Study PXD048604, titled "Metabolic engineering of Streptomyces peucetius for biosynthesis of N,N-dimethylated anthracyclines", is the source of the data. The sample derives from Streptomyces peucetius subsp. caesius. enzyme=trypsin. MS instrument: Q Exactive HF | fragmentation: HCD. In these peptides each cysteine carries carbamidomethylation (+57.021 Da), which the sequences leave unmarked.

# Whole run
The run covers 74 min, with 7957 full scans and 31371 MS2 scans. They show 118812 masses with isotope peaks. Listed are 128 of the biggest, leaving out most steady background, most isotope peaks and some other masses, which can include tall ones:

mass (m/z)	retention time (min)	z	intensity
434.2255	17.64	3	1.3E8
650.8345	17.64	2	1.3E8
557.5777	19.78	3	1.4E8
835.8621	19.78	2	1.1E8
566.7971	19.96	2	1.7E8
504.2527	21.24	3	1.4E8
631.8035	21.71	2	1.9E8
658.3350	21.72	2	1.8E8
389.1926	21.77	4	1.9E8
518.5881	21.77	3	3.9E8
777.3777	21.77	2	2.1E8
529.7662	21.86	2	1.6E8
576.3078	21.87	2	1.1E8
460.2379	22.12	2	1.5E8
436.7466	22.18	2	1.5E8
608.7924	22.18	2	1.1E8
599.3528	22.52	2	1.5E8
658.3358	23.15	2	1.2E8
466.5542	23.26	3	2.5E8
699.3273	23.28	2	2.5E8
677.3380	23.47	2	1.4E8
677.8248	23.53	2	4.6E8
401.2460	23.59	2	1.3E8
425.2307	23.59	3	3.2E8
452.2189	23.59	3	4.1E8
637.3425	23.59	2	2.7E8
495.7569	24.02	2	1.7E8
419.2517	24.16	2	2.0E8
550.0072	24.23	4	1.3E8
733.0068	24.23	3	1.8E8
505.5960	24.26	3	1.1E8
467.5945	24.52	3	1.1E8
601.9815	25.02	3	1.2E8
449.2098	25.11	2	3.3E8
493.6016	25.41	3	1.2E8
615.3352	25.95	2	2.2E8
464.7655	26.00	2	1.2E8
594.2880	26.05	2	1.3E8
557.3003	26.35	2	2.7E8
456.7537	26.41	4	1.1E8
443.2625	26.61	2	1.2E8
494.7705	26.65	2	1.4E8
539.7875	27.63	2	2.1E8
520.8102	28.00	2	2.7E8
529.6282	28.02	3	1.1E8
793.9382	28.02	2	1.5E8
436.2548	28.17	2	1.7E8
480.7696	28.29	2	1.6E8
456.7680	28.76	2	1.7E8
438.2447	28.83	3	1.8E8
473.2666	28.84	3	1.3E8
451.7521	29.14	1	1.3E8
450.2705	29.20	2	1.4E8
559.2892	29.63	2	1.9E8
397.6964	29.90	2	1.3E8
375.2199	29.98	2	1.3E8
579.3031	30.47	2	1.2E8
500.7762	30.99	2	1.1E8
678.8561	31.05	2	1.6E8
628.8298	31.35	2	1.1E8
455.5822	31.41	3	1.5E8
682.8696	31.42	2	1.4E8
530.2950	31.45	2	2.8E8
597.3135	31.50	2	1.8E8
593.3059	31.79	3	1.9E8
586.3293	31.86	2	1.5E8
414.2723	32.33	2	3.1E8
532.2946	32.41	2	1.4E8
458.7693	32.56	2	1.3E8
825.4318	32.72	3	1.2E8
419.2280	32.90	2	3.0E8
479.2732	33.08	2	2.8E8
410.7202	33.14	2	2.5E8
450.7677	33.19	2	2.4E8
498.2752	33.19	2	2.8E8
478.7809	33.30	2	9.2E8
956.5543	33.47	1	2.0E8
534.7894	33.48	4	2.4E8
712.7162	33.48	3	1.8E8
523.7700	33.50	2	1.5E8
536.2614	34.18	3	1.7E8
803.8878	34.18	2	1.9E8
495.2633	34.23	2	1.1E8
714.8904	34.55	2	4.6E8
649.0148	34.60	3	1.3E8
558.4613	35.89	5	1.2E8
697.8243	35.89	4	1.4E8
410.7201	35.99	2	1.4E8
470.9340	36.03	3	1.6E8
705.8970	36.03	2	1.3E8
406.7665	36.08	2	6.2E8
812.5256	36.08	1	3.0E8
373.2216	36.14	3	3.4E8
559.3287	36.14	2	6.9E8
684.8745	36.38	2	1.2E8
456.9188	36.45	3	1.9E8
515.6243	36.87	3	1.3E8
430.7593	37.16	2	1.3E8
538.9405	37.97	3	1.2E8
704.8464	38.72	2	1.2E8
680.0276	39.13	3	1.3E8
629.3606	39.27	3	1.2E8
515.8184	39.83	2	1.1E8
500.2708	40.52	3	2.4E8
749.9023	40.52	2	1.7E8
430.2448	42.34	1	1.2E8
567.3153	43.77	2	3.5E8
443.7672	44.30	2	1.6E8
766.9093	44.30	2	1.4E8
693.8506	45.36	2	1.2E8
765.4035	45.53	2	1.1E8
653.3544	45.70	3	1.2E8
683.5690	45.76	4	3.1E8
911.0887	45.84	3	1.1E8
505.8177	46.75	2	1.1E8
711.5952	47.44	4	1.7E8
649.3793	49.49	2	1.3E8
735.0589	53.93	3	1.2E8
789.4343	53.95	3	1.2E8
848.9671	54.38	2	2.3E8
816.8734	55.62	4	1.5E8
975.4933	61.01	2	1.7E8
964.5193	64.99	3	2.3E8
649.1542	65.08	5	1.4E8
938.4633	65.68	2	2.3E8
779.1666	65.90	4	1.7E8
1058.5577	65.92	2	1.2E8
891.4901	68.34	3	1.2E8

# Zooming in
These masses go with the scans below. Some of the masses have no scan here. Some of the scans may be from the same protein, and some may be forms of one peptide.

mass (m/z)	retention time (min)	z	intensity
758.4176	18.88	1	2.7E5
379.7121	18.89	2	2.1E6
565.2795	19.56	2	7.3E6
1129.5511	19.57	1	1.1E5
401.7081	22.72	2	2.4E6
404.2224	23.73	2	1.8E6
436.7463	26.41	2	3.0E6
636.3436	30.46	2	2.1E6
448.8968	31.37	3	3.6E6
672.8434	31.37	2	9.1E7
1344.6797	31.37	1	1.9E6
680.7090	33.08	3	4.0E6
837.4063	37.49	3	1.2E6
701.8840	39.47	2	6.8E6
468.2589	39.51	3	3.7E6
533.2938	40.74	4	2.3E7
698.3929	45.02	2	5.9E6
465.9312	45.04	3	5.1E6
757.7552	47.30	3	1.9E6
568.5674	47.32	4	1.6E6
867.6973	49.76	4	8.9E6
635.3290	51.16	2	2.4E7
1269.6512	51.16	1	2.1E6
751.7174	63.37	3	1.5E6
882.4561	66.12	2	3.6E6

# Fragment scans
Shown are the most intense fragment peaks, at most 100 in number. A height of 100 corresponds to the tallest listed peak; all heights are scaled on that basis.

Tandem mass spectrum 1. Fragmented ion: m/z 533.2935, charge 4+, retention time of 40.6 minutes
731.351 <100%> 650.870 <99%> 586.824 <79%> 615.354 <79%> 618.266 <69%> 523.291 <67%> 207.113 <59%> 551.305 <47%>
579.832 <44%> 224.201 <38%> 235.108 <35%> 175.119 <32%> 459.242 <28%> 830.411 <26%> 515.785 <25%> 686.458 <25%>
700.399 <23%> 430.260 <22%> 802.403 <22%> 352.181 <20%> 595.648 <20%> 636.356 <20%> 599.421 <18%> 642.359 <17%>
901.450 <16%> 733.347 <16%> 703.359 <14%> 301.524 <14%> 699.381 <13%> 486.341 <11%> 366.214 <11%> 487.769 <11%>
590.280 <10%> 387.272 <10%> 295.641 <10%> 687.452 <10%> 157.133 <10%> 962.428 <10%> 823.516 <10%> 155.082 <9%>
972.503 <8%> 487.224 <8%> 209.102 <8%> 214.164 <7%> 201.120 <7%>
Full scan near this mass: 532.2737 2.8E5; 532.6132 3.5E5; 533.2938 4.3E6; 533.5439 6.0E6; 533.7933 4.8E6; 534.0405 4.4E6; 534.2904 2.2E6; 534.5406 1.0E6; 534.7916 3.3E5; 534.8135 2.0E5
What each peak is: no assignments
Peptide: unidentified

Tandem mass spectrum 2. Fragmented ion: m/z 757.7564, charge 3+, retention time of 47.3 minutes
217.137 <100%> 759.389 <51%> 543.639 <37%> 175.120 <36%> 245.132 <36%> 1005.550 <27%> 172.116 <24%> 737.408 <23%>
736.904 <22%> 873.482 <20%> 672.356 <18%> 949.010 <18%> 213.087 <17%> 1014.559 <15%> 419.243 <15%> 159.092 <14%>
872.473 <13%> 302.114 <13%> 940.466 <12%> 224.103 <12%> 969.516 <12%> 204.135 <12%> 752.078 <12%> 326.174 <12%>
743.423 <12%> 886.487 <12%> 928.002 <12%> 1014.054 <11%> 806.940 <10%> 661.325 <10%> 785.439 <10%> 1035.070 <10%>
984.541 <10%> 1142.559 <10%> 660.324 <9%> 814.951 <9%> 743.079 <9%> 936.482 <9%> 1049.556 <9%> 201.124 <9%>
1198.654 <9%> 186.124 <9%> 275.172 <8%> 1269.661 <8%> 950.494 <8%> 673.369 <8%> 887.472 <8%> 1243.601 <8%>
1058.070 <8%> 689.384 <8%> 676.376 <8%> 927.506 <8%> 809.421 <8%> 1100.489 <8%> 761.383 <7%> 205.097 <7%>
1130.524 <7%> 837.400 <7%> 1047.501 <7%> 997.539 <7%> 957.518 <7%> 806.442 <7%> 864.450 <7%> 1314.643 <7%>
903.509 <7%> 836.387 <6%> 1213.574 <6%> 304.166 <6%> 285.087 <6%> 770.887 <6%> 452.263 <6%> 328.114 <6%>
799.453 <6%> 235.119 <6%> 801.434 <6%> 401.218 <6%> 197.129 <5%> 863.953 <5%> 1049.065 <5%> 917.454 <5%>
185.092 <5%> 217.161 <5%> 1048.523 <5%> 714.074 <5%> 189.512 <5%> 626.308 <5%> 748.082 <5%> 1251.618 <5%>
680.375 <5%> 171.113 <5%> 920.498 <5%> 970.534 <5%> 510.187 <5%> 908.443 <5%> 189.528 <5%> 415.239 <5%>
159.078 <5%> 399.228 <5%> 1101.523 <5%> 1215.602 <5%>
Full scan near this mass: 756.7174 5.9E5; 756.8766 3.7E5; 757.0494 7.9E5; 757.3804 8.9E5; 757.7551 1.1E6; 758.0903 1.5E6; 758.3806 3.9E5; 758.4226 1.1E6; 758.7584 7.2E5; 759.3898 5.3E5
What each peak is: 217.14 [a2]; 175.12 [y1]; 245.13 [b2]; 1005.55 [y19-NH3^2+]; 737.41 [y14^2+ isotope]; 736.90 [y14^2+]; 672.36 [y6-NH3]; 949.01 [y18-NH3^2+]; 1014.56 [y19^2+ isotope]; 419.24 [y3]; 872.47 [y16^2+]; 752.08 [precursor-NH3^3+]; 886.49 [y8-NH3]; 1014.05 [y19^2+]; 806.94 [y15-NH3^2+ isotope]; 785.44 [y7-NH3]; 814.95 [y15^2+]; 1269.66 [b12]; 689.38 [y6]; 676.38 [y19^3+]; 997.54 [b9]; 957.52 [y18^2+]; 806.44 [y15-NH3^2+]; 864.45 [y16-NH3^2+ isotope]; 903.51 [y8]; 452.26 [y8^2+]; 799.45 [b7]; 863.95 [y16-NH3^2+]; 1049.07 [b20^2+]; 714.07 [y20^3+]; 920.50 [y17-NH3^2+]; 415.24 [b4]
Peptide: MILGLDRPTSGQVTIGGRPFR [very high]

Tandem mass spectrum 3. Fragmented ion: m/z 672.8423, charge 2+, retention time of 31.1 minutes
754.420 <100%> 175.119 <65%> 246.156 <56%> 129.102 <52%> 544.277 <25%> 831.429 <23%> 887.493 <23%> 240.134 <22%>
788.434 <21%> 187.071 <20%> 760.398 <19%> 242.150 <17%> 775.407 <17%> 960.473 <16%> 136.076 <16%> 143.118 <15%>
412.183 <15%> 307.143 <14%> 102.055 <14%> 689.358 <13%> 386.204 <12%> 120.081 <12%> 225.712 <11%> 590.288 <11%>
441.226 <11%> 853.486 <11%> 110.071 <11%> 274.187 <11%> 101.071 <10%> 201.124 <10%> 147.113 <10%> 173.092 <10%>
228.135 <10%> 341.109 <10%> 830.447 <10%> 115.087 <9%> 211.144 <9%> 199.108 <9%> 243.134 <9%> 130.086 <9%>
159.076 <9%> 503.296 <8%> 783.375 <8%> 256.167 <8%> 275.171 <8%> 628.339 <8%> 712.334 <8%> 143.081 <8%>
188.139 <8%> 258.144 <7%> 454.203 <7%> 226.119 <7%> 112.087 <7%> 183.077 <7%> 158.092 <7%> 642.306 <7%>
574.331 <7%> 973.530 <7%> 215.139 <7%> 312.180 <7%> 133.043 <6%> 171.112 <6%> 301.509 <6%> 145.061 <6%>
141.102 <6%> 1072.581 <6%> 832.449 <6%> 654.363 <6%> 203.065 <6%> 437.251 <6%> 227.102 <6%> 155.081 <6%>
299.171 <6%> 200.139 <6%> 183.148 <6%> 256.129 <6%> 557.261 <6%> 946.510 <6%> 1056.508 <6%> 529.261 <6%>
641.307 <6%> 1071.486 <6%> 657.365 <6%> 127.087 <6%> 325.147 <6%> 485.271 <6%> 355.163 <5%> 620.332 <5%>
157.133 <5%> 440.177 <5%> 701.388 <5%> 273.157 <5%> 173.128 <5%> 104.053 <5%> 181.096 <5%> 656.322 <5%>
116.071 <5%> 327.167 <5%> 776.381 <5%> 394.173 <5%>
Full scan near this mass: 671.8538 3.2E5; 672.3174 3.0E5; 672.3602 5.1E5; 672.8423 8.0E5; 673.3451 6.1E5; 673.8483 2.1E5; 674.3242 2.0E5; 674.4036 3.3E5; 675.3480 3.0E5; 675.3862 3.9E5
What each peak is: 175.12 [y1]; 831.43 [y8]; 760.40 [y7]; 960.47 [y9]; 102.06 [imm(E)]; 101.07 [imm(Q)]; 115.09 [a2]; 503.30 [y4]; 256.17 [b3]; 143.08 [b2]; 112.09 [imm(R-NH3)]; 158.09 [y1-NH3]; 642.31 [b7]; 574.33 [y5]; 1071.49 [y10-H2O]
Peptide: AALEEAGEASQLR [very high]

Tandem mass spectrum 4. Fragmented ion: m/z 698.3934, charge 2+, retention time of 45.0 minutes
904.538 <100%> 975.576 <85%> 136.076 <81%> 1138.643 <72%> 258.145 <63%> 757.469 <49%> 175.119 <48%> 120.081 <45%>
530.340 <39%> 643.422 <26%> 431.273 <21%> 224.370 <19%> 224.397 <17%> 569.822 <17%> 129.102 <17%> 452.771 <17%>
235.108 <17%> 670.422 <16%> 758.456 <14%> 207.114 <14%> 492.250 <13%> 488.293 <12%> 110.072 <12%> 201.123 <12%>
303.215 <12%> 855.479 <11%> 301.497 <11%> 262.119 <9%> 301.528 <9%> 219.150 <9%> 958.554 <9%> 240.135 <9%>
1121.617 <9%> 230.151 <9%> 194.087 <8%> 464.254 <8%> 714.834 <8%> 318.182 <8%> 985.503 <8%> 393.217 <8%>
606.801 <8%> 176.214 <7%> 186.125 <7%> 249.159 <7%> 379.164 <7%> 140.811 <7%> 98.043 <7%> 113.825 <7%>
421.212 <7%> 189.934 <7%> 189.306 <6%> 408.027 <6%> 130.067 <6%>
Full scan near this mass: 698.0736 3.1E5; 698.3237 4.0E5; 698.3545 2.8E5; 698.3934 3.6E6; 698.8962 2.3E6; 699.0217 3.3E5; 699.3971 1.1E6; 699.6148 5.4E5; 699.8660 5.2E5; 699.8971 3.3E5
What each peak is: 904.54 [y7]; 975.58 [y8]; 136.08 [imm(Y)]; 1138.64 [y9]; 258.15 [b3]; 757.47 [y6]; 175.12 [y1]; 120.08 [imm(F)]; 530.34 [y4]; 643.42 [y5]; 431.27 [y3]; 569.82 [y9^2+]; 452.77 [y7^2+]; 235.11 [internal YA]; 207.11 [internal YA-CO]; 492.25 [b5]; 488.29 [y8^2+]; 303.22 [y2]; 262.12 [internal FN]; 958.55 [y8-NH3]; 240.14 [b3-H2O]; 1121.62 [y9-NH3]; 230.15 [a3]; 464.25 [a5]; 393.22 [a4]; 421.21 [b4]
Peptide: SGIYAFNLVQKR [very high]

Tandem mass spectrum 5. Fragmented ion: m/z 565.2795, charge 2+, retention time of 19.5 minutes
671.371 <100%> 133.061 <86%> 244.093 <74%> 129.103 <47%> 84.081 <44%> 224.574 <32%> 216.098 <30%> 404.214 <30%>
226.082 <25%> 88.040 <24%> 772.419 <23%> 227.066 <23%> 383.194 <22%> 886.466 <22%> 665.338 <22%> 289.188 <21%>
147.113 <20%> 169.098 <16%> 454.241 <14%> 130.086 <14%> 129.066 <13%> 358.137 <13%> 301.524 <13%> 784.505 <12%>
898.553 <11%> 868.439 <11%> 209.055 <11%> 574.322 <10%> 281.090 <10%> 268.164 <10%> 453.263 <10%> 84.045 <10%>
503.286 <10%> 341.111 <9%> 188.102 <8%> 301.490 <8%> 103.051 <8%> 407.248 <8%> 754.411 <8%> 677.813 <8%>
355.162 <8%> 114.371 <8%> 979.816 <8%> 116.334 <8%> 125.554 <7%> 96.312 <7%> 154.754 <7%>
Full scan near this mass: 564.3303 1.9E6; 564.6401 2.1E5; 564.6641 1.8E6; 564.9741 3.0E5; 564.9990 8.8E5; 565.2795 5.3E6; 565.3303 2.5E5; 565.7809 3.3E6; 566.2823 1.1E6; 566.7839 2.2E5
What each peak is: 671.37 [y7]; 244.09 [b2]; 129.10 [y1-H2O]; 84.08 [imm(K-NH3)]; 216.10 [a2]; 404.21 [y4]; 226.08 [b2-H2O]; 88.04 [a1]; 772.42 [y8]; 227.07 [b2-NH3]; 383.19 [internal PAVD]; 886.47 [y9]; 289.19 [y3]; 147.11 [y1]; 169.10 [internal PA]; 130.09 [y1-NH3]; 358.14 [b3]; 574.32 [y6]; 268.16 [internal PAV]; 84.05 [imm(Q-NH3)]; 503.29 [y5]; 341.11 [b3-NH3]; 754.41 [y8-H2O]
Peptide: DQNTPAVDAAK [very high]

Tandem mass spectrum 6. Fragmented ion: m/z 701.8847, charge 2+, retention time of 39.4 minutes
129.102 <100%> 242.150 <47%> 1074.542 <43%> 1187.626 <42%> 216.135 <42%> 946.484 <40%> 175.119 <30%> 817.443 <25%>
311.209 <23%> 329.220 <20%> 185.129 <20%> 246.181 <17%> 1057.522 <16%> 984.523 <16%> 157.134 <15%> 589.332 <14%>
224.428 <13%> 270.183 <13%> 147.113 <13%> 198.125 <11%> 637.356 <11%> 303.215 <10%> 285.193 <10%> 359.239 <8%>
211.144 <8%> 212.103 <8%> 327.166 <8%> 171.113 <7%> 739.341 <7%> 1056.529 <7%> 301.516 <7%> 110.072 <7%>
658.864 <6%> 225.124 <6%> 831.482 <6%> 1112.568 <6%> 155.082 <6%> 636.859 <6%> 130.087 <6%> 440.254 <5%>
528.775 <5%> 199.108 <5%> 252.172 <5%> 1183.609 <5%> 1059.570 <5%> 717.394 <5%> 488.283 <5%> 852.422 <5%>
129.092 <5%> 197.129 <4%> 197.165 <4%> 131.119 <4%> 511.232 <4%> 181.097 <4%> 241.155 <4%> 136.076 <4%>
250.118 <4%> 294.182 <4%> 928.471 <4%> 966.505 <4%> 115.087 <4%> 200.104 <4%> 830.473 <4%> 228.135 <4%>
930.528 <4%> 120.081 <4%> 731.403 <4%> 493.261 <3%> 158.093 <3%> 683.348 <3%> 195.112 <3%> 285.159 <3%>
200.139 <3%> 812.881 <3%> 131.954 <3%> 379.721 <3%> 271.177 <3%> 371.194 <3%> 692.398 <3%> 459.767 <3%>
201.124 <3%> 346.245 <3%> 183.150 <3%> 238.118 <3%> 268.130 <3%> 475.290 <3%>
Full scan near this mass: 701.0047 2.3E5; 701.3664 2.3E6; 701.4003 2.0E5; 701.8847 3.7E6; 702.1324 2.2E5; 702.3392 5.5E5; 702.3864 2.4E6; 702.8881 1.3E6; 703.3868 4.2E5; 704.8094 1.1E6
What each peak is: 242.15 [internal LQ]; 1074.54 [y9]; 1187.63 [y10]; 216.14 [b2]; 946.48 [y8]; 175.12 [y1]; 817.44 [y7]; 311.21 [b3-H2O]; 329.22 [b3]; 185.13 [internal AI]; 1057.52 [y9-NH3]; 157.13 [internal AI-CO]; 589.33 [y5]; 198.13 [b2-H2O]; 359.24 [y3]; 1056.53 [y9-H2O]; 440.25 [b4-NH3]; 528.78 [y9-H2O^2+]; 199.11 [b2-NH3]; 488.28 [y4]; 928.47 [y8-H2O]; 158.09 [y1-NH3]; 271.18 [y2-NH3]; 371.19 [internal LQE]
Peptide: SKLQEDLTEAIR [very high]

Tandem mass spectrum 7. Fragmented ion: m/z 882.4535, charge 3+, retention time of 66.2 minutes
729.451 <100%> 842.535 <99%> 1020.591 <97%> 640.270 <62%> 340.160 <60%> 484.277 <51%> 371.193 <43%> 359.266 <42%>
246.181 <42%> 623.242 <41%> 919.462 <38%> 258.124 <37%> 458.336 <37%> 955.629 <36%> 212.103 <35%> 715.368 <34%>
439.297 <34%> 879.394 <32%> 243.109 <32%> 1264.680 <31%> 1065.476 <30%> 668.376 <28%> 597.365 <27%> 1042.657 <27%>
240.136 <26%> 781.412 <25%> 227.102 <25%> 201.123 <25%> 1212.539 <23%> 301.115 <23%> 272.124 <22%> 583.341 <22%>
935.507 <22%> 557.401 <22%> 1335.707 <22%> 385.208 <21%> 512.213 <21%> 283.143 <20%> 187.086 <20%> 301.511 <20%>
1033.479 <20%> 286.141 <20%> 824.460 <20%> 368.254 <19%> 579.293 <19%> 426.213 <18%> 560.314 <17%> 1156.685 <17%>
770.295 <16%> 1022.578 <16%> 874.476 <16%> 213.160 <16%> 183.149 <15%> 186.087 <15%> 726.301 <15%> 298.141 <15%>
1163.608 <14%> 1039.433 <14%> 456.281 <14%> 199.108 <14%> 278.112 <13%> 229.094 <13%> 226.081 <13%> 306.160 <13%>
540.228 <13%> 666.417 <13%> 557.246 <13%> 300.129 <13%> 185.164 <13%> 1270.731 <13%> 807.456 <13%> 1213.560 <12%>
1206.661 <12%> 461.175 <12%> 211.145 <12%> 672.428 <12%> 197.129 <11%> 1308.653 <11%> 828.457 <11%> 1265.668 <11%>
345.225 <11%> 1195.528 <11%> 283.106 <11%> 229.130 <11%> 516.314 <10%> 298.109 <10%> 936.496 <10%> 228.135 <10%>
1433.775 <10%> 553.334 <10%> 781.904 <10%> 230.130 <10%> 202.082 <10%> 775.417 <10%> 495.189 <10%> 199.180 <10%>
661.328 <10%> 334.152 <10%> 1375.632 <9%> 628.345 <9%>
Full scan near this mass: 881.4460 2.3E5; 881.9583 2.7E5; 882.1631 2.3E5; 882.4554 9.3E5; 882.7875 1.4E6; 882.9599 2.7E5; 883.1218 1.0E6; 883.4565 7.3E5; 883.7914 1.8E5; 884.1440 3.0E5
What each peak is: 729.45 [y7]; 842.54 [y8]; 640.27 [b7]; 340.16 [internal PNQ]; 371.19 [internal GDVV]; 359.27 [y3]; 246.18 [y2]; 623.24 [b7-NH3]; 458.34 [y4]; 955.63 [y9]; 879.39 [b10]; 1065.48 [b11]; 1042.66 [y10]; 240.14 [internal PAA]; 1212.54 [b12]; 301.12 [b4]; 272.12 [internal GDV]; 557.40 [y5]; 385.21 [internal IGDV]; 512.21 [b6]; 286.14 [internal IGD]; 579.29 [internal PNQPAA]; 426.21 [internal PAAW]; 1156.69 [y11]; 186.09 [b3]; 1270.73 [y12]; 672.43 [y6]; 1195.53 [b12-NH3]; 283.11 [b4-H2O]; 1433.78 [y13]; 495.19 [b6-NH3]; 1375.63 [b13]
Peptide: GAGDPNQPAAWFYNNSLIGDVVIVK [very high]

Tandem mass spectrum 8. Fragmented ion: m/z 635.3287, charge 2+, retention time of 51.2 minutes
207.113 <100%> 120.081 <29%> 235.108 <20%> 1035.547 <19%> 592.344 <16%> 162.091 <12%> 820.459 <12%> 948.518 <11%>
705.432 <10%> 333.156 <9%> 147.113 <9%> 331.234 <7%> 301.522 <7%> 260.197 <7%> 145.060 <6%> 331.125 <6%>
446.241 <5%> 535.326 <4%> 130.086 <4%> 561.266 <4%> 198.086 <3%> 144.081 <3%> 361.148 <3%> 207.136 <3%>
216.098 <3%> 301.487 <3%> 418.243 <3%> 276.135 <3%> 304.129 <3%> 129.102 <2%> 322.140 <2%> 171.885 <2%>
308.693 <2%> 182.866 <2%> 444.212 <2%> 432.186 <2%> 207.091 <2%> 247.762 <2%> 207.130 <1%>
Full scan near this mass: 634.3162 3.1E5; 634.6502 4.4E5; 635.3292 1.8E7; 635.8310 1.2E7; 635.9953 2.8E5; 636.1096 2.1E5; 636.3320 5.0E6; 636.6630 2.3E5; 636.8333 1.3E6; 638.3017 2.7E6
What each peak is: 207.11 [a2]; 120.08 [imm(F)]; 235.11 [b2]; 1035.55 [y11]; 592.34 [y6]; 820.46 [y8]; 948.52 [y10]; 705.43 [y7]; 333.16 [internal GGFA]; 147.11 [y1]; 331.23 [y3]; 260.20 [y2]; 145.06 [internal SG]; 331.13 [internal SGAD]; 535.33 [y5]; 130.09 [y1-NH3]; 198.09 [internal SGA-H2O]; 361.15 [b4-H2O]; 216.10 [internal SGA]; 276.14 [internal GFA]; 304.13 [b3-H2O]; 129.10 [y1-H2O]; 322.14 [b3]; 432.19 [b5-H2O]
Peptide: SFSGADLGGFAIK [very high]

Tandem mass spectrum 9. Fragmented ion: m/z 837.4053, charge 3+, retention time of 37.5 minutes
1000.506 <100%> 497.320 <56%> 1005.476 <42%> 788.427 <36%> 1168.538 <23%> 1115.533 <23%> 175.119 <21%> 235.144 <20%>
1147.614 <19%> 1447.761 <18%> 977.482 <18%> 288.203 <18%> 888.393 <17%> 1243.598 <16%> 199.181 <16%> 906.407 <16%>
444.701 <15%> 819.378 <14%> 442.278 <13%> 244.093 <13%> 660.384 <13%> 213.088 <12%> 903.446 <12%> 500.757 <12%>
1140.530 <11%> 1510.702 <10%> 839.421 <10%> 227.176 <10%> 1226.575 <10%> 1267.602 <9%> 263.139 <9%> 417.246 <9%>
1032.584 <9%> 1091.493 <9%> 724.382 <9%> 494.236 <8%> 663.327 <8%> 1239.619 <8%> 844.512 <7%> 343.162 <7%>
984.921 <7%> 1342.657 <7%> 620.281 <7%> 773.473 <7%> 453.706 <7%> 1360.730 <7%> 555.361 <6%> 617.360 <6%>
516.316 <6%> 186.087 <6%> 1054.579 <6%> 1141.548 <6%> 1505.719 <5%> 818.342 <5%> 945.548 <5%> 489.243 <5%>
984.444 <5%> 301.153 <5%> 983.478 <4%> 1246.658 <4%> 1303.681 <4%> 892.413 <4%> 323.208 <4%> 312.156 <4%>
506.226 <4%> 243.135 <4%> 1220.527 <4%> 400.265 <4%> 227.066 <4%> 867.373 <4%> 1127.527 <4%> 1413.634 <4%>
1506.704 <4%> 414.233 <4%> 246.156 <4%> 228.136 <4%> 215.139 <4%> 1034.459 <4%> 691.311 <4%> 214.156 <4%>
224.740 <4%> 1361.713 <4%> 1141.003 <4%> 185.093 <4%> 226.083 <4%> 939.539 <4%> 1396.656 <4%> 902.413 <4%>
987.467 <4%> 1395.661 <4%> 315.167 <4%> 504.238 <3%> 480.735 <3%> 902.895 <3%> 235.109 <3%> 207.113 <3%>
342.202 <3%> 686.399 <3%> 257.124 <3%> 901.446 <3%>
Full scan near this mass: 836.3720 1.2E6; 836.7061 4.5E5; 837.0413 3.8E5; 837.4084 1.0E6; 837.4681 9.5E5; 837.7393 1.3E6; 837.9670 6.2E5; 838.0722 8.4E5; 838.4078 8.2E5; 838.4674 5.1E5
What each peak is: 1000.51 [y9]; 1005.48 [b10]; 788.43 [y7]; 1168.54 [b11]; 1115.53 [y10]; 175.12 [y1]; 235.14 [internal VY-CO]; 977.48 [a10]; 288.20 [y2]; 888.39 [b9-H2O]; 1243.60 [y11]; 906.41 [b9]; 444.70 [b9-H2O^2+]; 819.38 [b8]; 244.09 [internal QD]; 213.09 [internal DP]; 903.45 [y8]; 500.76 [y9^2+]; 1510.70 [b14]; 1226.58 [y11-NH3]; 1267.60 [b12]; 263.14 [internal VY]; 417.25 [y3]; 494.24 [b10-H2O^2+]; 663.33 [y12-NH3^2+]; 1239.62 [a12]; 343.16 [internal VQD]; 1342.66 [y12]; 620.28 [b6]; 453.71 [b9^2+]; 617.36 [y5]; 516.32 [y4]; 1505.72 [y13]; 983.48 [y9-NH3]; 506.23 [internal YVQD]; 243.14 [internal EL]; 228.14 [internal VQ]; 215.14 [internal EL-CO]; 691.31 [b7]; 185.09 [internal DP-CO]; 1396.66 [b13 isotope]; 987.47 [b10-H2O]; 1395.66 [b13]; 315.17 [internal QSV]; 342.20 [internal VEL]; 901.45 [y16-H2O^2+]
Peptide: YGARGDAQSVYVQDPDGNTVELR [very high]
Likely co-fragmented peptide: ILSGGVDSTALYPPKR [z=2] - 227.18 [b2]; 400.27 [y3]; 497.32 [y4]; 660.38 [y5]; 945.55 [y8]; 1032.58 [y9]; 1147.61 [y10]; 1360.73 [y13]; 1447.76 [y14]

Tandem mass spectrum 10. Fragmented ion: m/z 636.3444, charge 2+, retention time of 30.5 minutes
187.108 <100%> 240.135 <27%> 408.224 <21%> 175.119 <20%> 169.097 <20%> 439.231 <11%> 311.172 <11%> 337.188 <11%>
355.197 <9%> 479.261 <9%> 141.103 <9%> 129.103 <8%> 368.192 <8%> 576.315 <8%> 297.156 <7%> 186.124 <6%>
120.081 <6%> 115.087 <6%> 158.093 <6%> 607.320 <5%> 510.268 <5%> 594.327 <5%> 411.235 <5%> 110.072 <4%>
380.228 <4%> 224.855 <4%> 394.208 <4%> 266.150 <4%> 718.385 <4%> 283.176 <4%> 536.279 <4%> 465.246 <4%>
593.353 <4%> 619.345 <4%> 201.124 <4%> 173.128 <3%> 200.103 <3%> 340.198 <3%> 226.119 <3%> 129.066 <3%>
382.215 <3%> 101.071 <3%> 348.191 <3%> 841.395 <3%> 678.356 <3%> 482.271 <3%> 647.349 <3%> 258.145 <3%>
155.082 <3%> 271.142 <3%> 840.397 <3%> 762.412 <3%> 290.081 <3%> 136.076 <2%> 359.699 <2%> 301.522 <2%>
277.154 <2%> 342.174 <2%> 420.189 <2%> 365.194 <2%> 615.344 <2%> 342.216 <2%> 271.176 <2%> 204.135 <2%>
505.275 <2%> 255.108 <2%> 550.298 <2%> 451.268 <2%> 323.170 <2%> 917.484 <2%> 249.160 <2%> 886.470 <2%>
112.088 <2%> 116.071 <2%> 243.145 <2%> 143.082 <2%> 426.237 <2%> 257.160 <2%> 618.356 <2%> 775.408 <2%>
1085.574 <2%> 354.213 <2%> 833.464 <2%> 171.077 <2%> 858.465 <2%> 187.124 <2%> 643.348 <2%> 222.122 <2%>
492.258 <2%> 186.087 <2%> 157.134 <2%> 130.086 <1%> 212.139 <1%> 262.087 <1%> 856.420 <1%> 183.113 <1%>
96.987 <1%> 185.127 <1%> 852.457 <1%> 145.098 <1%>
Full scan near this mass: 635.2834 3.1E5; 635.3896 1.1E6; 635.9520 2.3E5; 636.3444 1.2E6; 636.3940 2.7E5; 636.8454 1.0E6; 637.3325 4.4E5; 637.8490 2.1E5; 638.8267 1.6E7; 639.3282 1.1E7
What each peak is: no assignments
Peptide: no reliable match

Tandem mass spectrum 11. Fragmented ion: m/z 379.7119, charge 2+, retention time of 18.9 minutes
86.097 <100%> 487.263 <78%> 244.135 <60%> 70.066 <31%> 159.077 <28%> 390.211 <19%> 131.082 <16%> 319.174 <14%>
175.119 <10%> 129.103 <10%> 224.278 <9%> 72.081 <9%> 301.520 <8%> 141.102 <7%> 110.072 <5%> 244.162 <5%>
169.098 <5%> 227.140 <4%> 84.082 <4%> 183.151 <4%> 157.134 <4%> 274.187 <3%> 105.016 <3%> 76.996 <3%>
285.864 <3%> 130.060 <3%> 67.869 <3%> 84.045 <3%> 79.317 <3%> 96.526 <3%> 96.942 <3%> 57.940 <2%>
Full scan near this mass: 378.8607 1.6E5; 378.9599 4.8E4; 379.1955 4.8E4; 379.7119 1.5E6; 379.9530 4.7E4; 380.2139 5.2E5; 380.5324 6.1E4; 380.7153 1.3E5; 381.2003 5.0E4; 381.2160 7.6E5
What each peak is: 86.10 [imm(L/I)]; 487.26 [y5]; 244.14 [y5^2+]; 70.07 [imm(P)]; 159.08 [b2]; 390.21 [y4]; 131.08 [a2]; 319.17 [y3]; 175.12 [y1]; 141.10 [internal PA-CO]; 169.10 [internal PA]
Peptide: SALPASGR [very high]

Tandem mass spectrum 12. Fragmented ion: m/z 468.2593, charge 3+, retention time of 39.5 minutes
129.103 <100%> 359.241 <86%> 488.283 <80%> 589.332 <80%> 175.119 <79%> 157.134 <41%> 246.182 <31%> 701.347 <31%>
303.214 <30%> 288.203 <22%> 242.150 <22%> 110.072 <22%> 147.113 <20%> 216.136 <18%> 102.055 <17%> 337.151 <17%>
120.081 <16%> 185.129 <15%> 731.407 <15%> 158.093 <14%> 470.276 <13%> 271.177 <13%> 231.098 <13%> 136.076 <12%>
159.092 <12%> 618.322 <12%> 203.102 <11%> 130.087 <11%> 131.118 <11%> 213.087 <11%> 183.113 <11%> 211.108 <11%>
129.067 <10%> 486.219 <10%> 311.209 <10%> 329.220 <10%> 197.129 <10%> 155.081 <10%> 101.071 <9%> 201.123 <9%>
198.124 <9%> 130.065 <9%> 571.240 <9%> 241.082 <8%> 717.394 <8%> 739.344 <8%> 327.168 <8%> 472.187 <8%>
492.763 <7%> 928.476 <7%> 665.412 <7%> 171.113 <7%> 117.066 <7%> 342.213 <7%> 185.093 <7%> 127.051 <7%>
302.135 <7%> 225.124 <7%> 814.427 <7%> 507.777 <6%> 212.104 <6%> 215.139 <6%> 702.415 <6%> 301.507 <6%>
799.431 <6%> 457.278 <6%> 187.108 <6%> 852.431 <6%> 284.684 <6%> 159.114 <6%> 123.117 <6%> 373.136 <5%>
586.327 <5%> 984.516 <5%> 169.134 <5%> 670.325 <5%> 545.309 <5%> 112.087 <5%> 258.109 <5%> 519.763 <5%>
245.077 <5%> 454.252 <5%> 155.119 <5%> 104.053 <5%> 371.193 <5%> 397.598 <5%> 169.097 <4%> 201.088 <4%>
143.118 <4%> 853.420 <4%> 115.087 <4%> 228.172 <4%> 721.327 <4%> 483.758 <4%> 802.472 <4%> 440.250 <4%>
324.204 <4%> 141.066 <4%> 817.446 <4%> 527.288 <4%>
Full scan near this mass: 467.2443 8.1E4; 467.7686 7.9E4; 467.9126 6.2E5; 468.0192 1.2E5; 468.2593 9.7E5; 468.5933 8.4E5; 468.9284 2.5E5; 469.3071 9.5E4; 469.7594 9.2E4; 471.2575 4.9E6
The same neutral mass as scan 6, in a different charge state and at about the same time. The peaks in common include scan 6's b2, b3, y1, y3, y4, y5 and y7.
What each peak is: 359.24 [y3]; 488.28 [y4]; 589.33 [y5]; 175.12 [y1]; 701.35 [b6]; 288.20 [y2]; 216.14 [b2]; 102.06 [imm(E)]; 158.09 [y1-NH3]; 470.28 [y4-H2O]; 271.18 [y2-NH3]; 486.22 [internal LQED]; 311.21 [b3-H2O]; 329.22 [b3]; 101.07 [imm(Q)]; 198.12 [b2-H2O]; 928.48 [y8-H2O]; 342.21 [y3-NH3]; 302.14 [internal TEA]; 814.43 [b7]; 702.42 [y6]; 799.43 [y7-H2O]; 457.28 [b4]; 373.14 [internal QED]; 112.09 [imm(R-NH3)]; 371.19 [internal LQE]; 440.25 [b4-NH3]; 817.45 [y7]
Peptide: SKLQEDLTEAIR [very high]

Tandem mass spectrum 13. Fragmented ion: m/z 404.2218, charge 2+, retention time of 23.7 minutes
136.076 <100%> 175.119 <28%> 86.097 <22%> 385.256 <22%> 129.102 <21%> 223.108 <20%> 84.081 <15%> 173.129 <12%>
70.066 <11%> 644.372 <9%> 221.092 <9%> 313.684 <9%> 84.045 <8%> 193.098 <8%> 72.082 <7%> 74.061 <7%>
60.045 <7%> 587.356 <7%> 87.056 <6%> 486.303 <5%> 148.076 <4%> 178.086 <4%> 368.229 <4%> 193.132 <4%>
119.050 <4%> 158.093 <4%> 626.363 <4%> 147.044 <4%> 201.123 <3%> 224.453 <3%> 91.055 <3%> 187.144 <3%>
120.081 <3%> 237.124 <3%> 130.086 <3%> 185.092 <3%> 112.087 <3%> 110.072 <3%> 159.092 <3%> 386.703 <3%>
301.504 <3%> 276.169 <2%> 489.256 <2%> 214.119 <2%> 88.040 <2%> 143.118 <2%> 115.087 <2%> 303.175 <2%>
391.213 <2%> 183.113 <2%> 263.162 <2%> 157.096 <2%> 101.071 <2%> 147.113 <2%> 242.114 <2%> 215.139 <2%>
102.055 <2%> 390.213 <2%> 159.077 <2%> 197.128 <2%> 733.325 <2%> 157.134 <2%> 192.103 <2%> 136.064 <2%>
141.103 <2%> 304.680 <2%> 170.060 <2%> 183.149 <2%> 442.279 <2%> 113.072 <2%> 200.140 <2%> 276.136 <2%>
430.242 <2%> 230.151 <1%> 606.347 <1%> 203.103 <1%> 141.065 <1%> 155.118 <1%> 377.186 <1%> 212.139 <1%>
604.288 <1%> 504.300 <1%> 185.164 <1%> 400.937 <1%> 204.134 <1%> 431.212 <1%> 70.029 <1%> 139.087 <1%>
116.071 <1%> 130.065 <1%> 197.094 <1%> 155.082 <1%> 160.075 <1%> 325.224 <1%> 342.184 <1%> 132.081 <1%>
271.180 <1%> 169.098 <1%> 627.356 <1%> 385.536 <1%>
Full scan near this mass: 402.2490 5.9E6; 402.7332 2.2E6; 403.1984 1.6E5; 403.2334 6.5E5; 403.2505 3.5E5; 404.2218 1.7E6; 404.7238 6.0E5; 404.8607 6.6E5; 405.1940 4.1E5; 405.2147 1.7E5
What each peak is: 136.08 [imm(Y)]; 175.12 [y1]; 86.10 [imm(L/I)]; 385.26 [y3]; 70.07 [imm(P)]; 644.37 [y6]; 221.09 [b2]; 313.68 [y6-H2O^2+]; 193.10 [a2]; 74.06 [imm(T)]; 587.36 [y5]; 486.30 [y4]; 368.23 [y3-NH3]; 158.09 [y1-NH3]; 626.36 [y6-H2O]; 185.09 [internal TT-H2O]; 112.09 [imm(R-NH3)]; 159.08 [internal GT]; 203.10 [internal TT]; 141.07 [internal GT-H2O]; 271.18 [y2-NH3]
Peptide: YGTTPLR [very high]

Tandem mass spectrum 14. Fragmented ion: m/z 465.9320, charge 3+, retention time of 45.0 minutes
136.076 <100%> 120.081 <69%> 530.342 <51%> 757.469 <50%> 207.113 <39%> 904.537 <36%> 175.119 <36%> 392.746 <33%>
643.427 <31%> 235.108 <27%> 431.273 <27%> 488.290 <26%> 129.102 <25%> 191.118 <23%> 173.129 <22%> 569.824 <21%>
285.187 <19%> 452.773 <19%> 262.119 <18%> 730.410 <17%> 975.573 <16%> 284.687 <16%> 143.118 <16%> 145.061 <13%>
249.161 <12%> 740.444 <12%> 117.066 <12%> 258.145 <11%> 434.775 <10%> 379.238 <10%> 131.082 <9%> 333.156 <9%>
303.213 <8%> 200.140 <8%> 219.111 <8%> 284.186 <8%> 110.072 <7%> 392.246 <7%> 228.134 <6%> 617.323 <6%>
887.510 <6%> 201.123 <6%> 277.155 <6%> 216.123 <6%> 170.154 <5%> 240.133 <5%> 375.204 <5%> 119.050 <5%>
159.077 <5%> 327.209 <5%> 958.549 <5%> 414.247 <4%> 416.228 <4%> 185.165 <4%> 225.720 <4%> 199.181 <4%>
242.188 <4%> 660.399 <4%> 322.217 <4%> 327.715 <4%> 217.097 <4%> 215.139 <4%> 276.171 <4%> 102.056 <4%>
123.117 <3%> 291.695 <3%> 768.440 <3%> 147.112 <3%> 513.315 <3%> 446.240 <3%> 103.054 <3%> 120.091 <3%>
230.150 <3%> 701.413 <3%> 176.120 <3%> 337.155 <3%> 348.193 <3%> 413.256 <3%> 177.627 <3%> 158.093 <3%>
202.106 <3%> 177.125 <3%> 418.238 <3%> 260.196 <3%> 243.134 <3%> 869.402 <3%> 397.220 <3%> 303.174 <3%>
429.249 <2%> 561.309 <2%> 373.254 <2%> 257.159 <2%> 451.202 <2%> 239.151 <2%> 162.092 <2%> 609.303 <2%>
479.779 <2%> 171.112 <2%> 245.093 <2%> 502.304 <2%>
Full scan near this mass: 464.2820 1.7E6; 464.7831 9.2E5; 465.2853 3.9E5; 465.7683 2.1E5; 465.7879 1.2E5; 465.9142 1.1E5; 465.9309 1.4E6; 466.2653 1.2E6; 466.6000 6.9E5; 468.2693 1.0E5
The same neutral mass as scan 4, at another charge and at about the same time. The peaks in common include that scan's y4, y5, y6, y7, y7^2+, y8, y8^2+ and y9^2+.
What each peak is: 136.08 [imm(Y)]; 120.08 [imm(F)]; 530.34 [y4]; 757.47 [y6]; 207.11 [internal YA-CO]; 904.54 [y7]; 175.12 [y1]; 643.43 [y5]; 235.11 [internal YA]; 431.27 [y3]; 488.29 [y8^2+]; 191.12 [internal AF-CO]; 569.82 [y9^2+]; 452.77 [y7^2+]; 262.12 [internal FN]; 975.57 [y8]; 143.12 [internal GI-CO]; 145.06 [b2]; 249.16 [internal IY-CO]; 740.44 [y6-NH3]; 117.07 [a2]; 258.15 [b3]; 379.24 [y6^2+]; 333.16 [internal AFN]; 303.21 [y2]; 200.14 [internal NL-CO]; 219.11 [internal AF]; 228.13 [internal NL]; 887.51 [y7-NH3]; 277.16 [internal IY]; 240.13 [b3-H2O]; 375.20 [internal FNL]; 958.55 [y8-NH3]; 414.25 [y3-NH3]; 322.22 [y5^2+]; 513.32 [y4-NH3]; 446.24 [internal AFNL]; 230.15 [a3]; 348.19 [internal IYA]; 158.09 [y1-NH3]; 561.31 [y9-NH3^2+]; 257.16 [y4-NH3^2+]; 479.78 [y8-NH3^2+]; 171.11 [internal GI]
Peptide: SGIYAFNLVQKR [very high]

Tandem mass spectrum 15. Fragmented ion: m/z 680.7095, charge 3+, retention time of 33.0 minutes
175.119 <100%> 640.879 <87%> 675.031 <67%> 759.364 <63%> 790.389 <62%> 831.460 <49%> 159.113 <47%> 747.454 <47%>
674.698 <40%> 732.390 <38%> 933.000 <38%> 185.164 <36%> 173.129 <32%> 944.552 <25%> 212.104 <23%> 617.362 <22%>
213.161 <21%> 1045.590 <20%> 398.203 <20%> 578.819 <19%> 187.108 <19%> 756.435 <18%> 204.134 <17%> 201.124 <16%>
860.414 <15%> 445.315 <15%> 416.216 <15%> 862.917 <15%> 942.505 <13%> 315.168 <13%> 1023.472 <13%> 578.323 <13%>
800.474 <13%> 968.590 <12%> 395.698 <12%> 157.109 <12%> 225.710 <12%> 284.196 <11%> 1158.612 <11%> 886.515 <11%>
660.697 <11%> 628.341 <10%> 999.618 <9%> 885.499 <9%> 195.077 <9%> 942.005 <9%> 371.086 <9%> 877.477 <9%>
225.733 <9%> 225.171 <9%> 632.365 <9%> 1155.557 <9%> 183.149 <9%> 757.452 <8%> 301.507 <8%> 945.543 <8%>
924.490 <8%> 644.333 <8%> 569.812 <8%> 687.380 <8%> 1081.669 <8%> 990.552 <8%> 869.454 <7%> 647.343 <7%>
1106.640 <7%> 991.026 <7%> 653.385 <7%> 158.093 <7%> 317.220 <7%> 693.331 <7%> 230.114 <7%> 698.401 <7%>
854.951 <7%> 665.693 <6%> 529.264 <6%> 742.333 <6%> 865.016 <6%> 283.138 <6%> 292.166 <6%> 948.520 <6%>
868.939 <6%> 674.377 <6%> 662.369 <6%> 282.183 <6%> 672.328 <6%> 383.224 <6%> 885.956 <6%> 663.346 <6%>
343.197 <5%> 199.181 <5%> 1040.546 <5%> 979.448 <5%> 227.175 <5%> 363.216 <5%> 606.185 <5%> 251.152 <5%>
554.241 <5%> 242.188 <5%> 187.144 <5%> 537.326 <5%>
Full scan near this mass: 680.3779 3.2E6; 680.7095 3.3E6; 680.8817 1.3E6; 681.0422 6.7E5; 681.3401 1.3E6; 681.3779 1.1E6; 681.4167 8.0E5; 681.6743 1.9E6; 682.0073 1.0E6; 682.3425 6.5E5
What each peak is: no assignments
Peptide: unidentified

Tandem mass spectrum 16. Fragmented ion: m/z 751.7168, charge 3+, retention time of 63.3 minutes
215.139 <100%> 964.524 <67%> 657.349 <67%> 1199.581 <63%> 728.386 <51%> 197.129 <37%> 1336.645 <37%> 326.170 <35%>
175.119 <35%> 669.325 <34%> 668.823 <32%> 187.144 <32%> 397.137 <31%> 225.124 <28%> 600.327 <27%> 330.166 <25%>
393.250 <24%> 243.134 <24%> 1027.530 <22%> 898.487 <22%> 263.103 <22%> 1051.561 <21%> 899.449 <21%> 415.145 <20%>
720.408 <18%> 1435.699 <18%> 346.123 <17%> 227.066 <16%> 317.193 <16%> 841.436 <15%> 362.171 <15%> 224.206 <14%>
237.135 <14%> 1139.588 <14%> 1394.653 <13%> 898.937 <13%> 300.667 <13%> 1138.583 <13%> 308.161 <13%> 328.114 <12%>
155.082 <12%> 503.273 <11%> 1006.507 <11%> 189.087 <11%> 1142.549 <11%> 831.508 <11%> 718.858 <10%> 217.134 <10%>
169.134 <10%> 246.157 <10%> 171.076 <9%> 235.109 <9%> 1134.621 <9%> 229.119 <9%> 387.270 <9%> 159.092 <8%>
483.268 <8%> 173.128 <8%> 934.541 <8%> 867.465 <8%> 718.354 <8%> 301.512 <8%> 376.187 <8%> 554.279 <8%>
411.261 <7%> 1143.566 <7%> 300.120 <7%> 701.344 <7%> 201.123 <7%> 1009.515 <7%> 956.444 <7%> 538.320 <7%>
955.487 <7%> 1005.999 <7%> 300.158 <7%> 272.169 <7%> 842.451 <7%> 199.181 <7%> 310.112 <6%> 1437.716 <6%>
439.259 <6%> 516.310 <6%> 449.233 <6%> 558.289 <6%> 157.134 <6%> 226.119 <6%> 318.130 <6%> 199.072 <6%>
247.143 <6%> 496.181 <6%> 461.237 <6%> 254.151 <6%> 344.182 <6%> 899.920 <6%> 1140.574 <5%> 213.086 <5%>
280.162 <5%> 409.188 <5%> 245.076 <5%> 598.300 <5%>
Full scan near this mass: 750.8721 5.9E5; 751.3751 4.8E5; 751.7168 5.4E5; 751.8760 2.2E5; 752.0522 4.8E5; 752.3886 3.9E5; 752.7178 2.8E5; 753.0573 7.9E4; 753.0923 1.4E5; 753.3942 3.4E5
What each peak is: 215.14 [a2]; 657.35 [y6]; 1199.58 [y12]; 728.39 [y7]; 1336.65 [y13]; 326.17 [b3-H2O]; 175.12 [y1]; 669.33 [b12-H2O^2+]; 668.82 [y13^2+]; 225.12 [b2-H2O]; 600.33 [y5]; 330.17 [internal TID]; 243.13 [b2]; 1027.53 [y10]; 898.49 [y9]; 263.10 [internal DF]; 1435.70 [y14]; 227.07 [internal DE-H2O]; 317.19 [y3]; 841.44 [y16^2+]; 362.17 [internal DFV]; 237.14 [internal VH]; 1394.65 [b13-H2O]; 898.94 [y17^2+]; 300.67 [y5^2+]; 155.08 [internal GP]; 503.27 [y4]; 1006.51 [y19^2+ isotope]; 1142.55 [y11]; 718.86 [y14^2+ isotope]; 246.16 [y2]; 235.11 [internal DF-CO]; 229.12 [internal ID]; 159.09 [imm(W)]; 483.27 [internal FVVH]; 718.35 [y14^2+]; 376.19 [internal IDF]; 554.28 [b5-H2O]; 701.34 [b6-H2O]; 201.12 [internal ID-CO]; 1009.52 [y10-H2O]; 955.49 [y18^2+]; 1006.00 [y19^2+]; 300.16 [internal EGL]; 310.11 [internal HGD]; 439.26 [b4-H2O]; 226.12 [internal AGP]; 247.14 [internal FV]; 461.24 [internal DFVV]; 344.18 [b3]; 245.08 [internal DE]
Peptide: ELTIDFVVHGDEGLAGPWAAR [very high]

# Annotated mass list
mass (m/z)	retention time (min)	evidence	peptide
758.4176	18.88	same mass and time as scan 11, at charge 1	SALPASGR
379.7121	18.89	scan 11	SALPASGR
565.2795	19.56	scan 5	DQNTPAVDAAK
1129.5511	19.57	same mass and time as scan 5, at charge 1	DQNTPAVDAAK
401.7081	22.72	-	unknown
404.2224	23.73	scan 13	YGTTPLR
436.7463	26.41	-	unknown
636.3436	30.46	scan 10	unknown
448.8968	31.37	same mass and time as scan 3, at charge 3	AALEEAGEASQLR
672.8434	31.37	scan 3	AALEEAGEASQLR
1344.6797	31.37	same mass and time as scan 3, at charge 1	AALEEAGEASQLR
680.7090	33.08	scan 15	unknown
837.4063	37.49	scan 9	YGARGDAQSVYVQDPDGNTVELR
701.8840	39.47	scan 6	SKLQEDLTEAIR
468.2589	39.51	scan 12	SKLQEDLTEAIR
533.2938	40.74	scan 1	unknown
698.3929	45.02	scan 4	SGIYAFNLVQKR
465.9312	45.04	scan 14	SGIYAFNLVQKR
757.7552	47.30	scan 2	MILGLDRPTSGQVTIGGRPFR
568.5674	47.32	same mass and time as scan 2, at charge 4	MILGLDRPTSGQVTIGGRPFR
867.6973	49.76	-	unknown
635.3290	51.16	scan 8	SFSGADLGGFAIK
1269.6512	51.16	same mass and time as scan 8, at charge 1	SFSGADLGGFAIK
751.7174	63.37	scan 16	ELTIDFVVHGDEGLAGPWAAR
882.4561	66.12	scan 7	GAGDPNQPAAWFYNNSLIGDVVIVK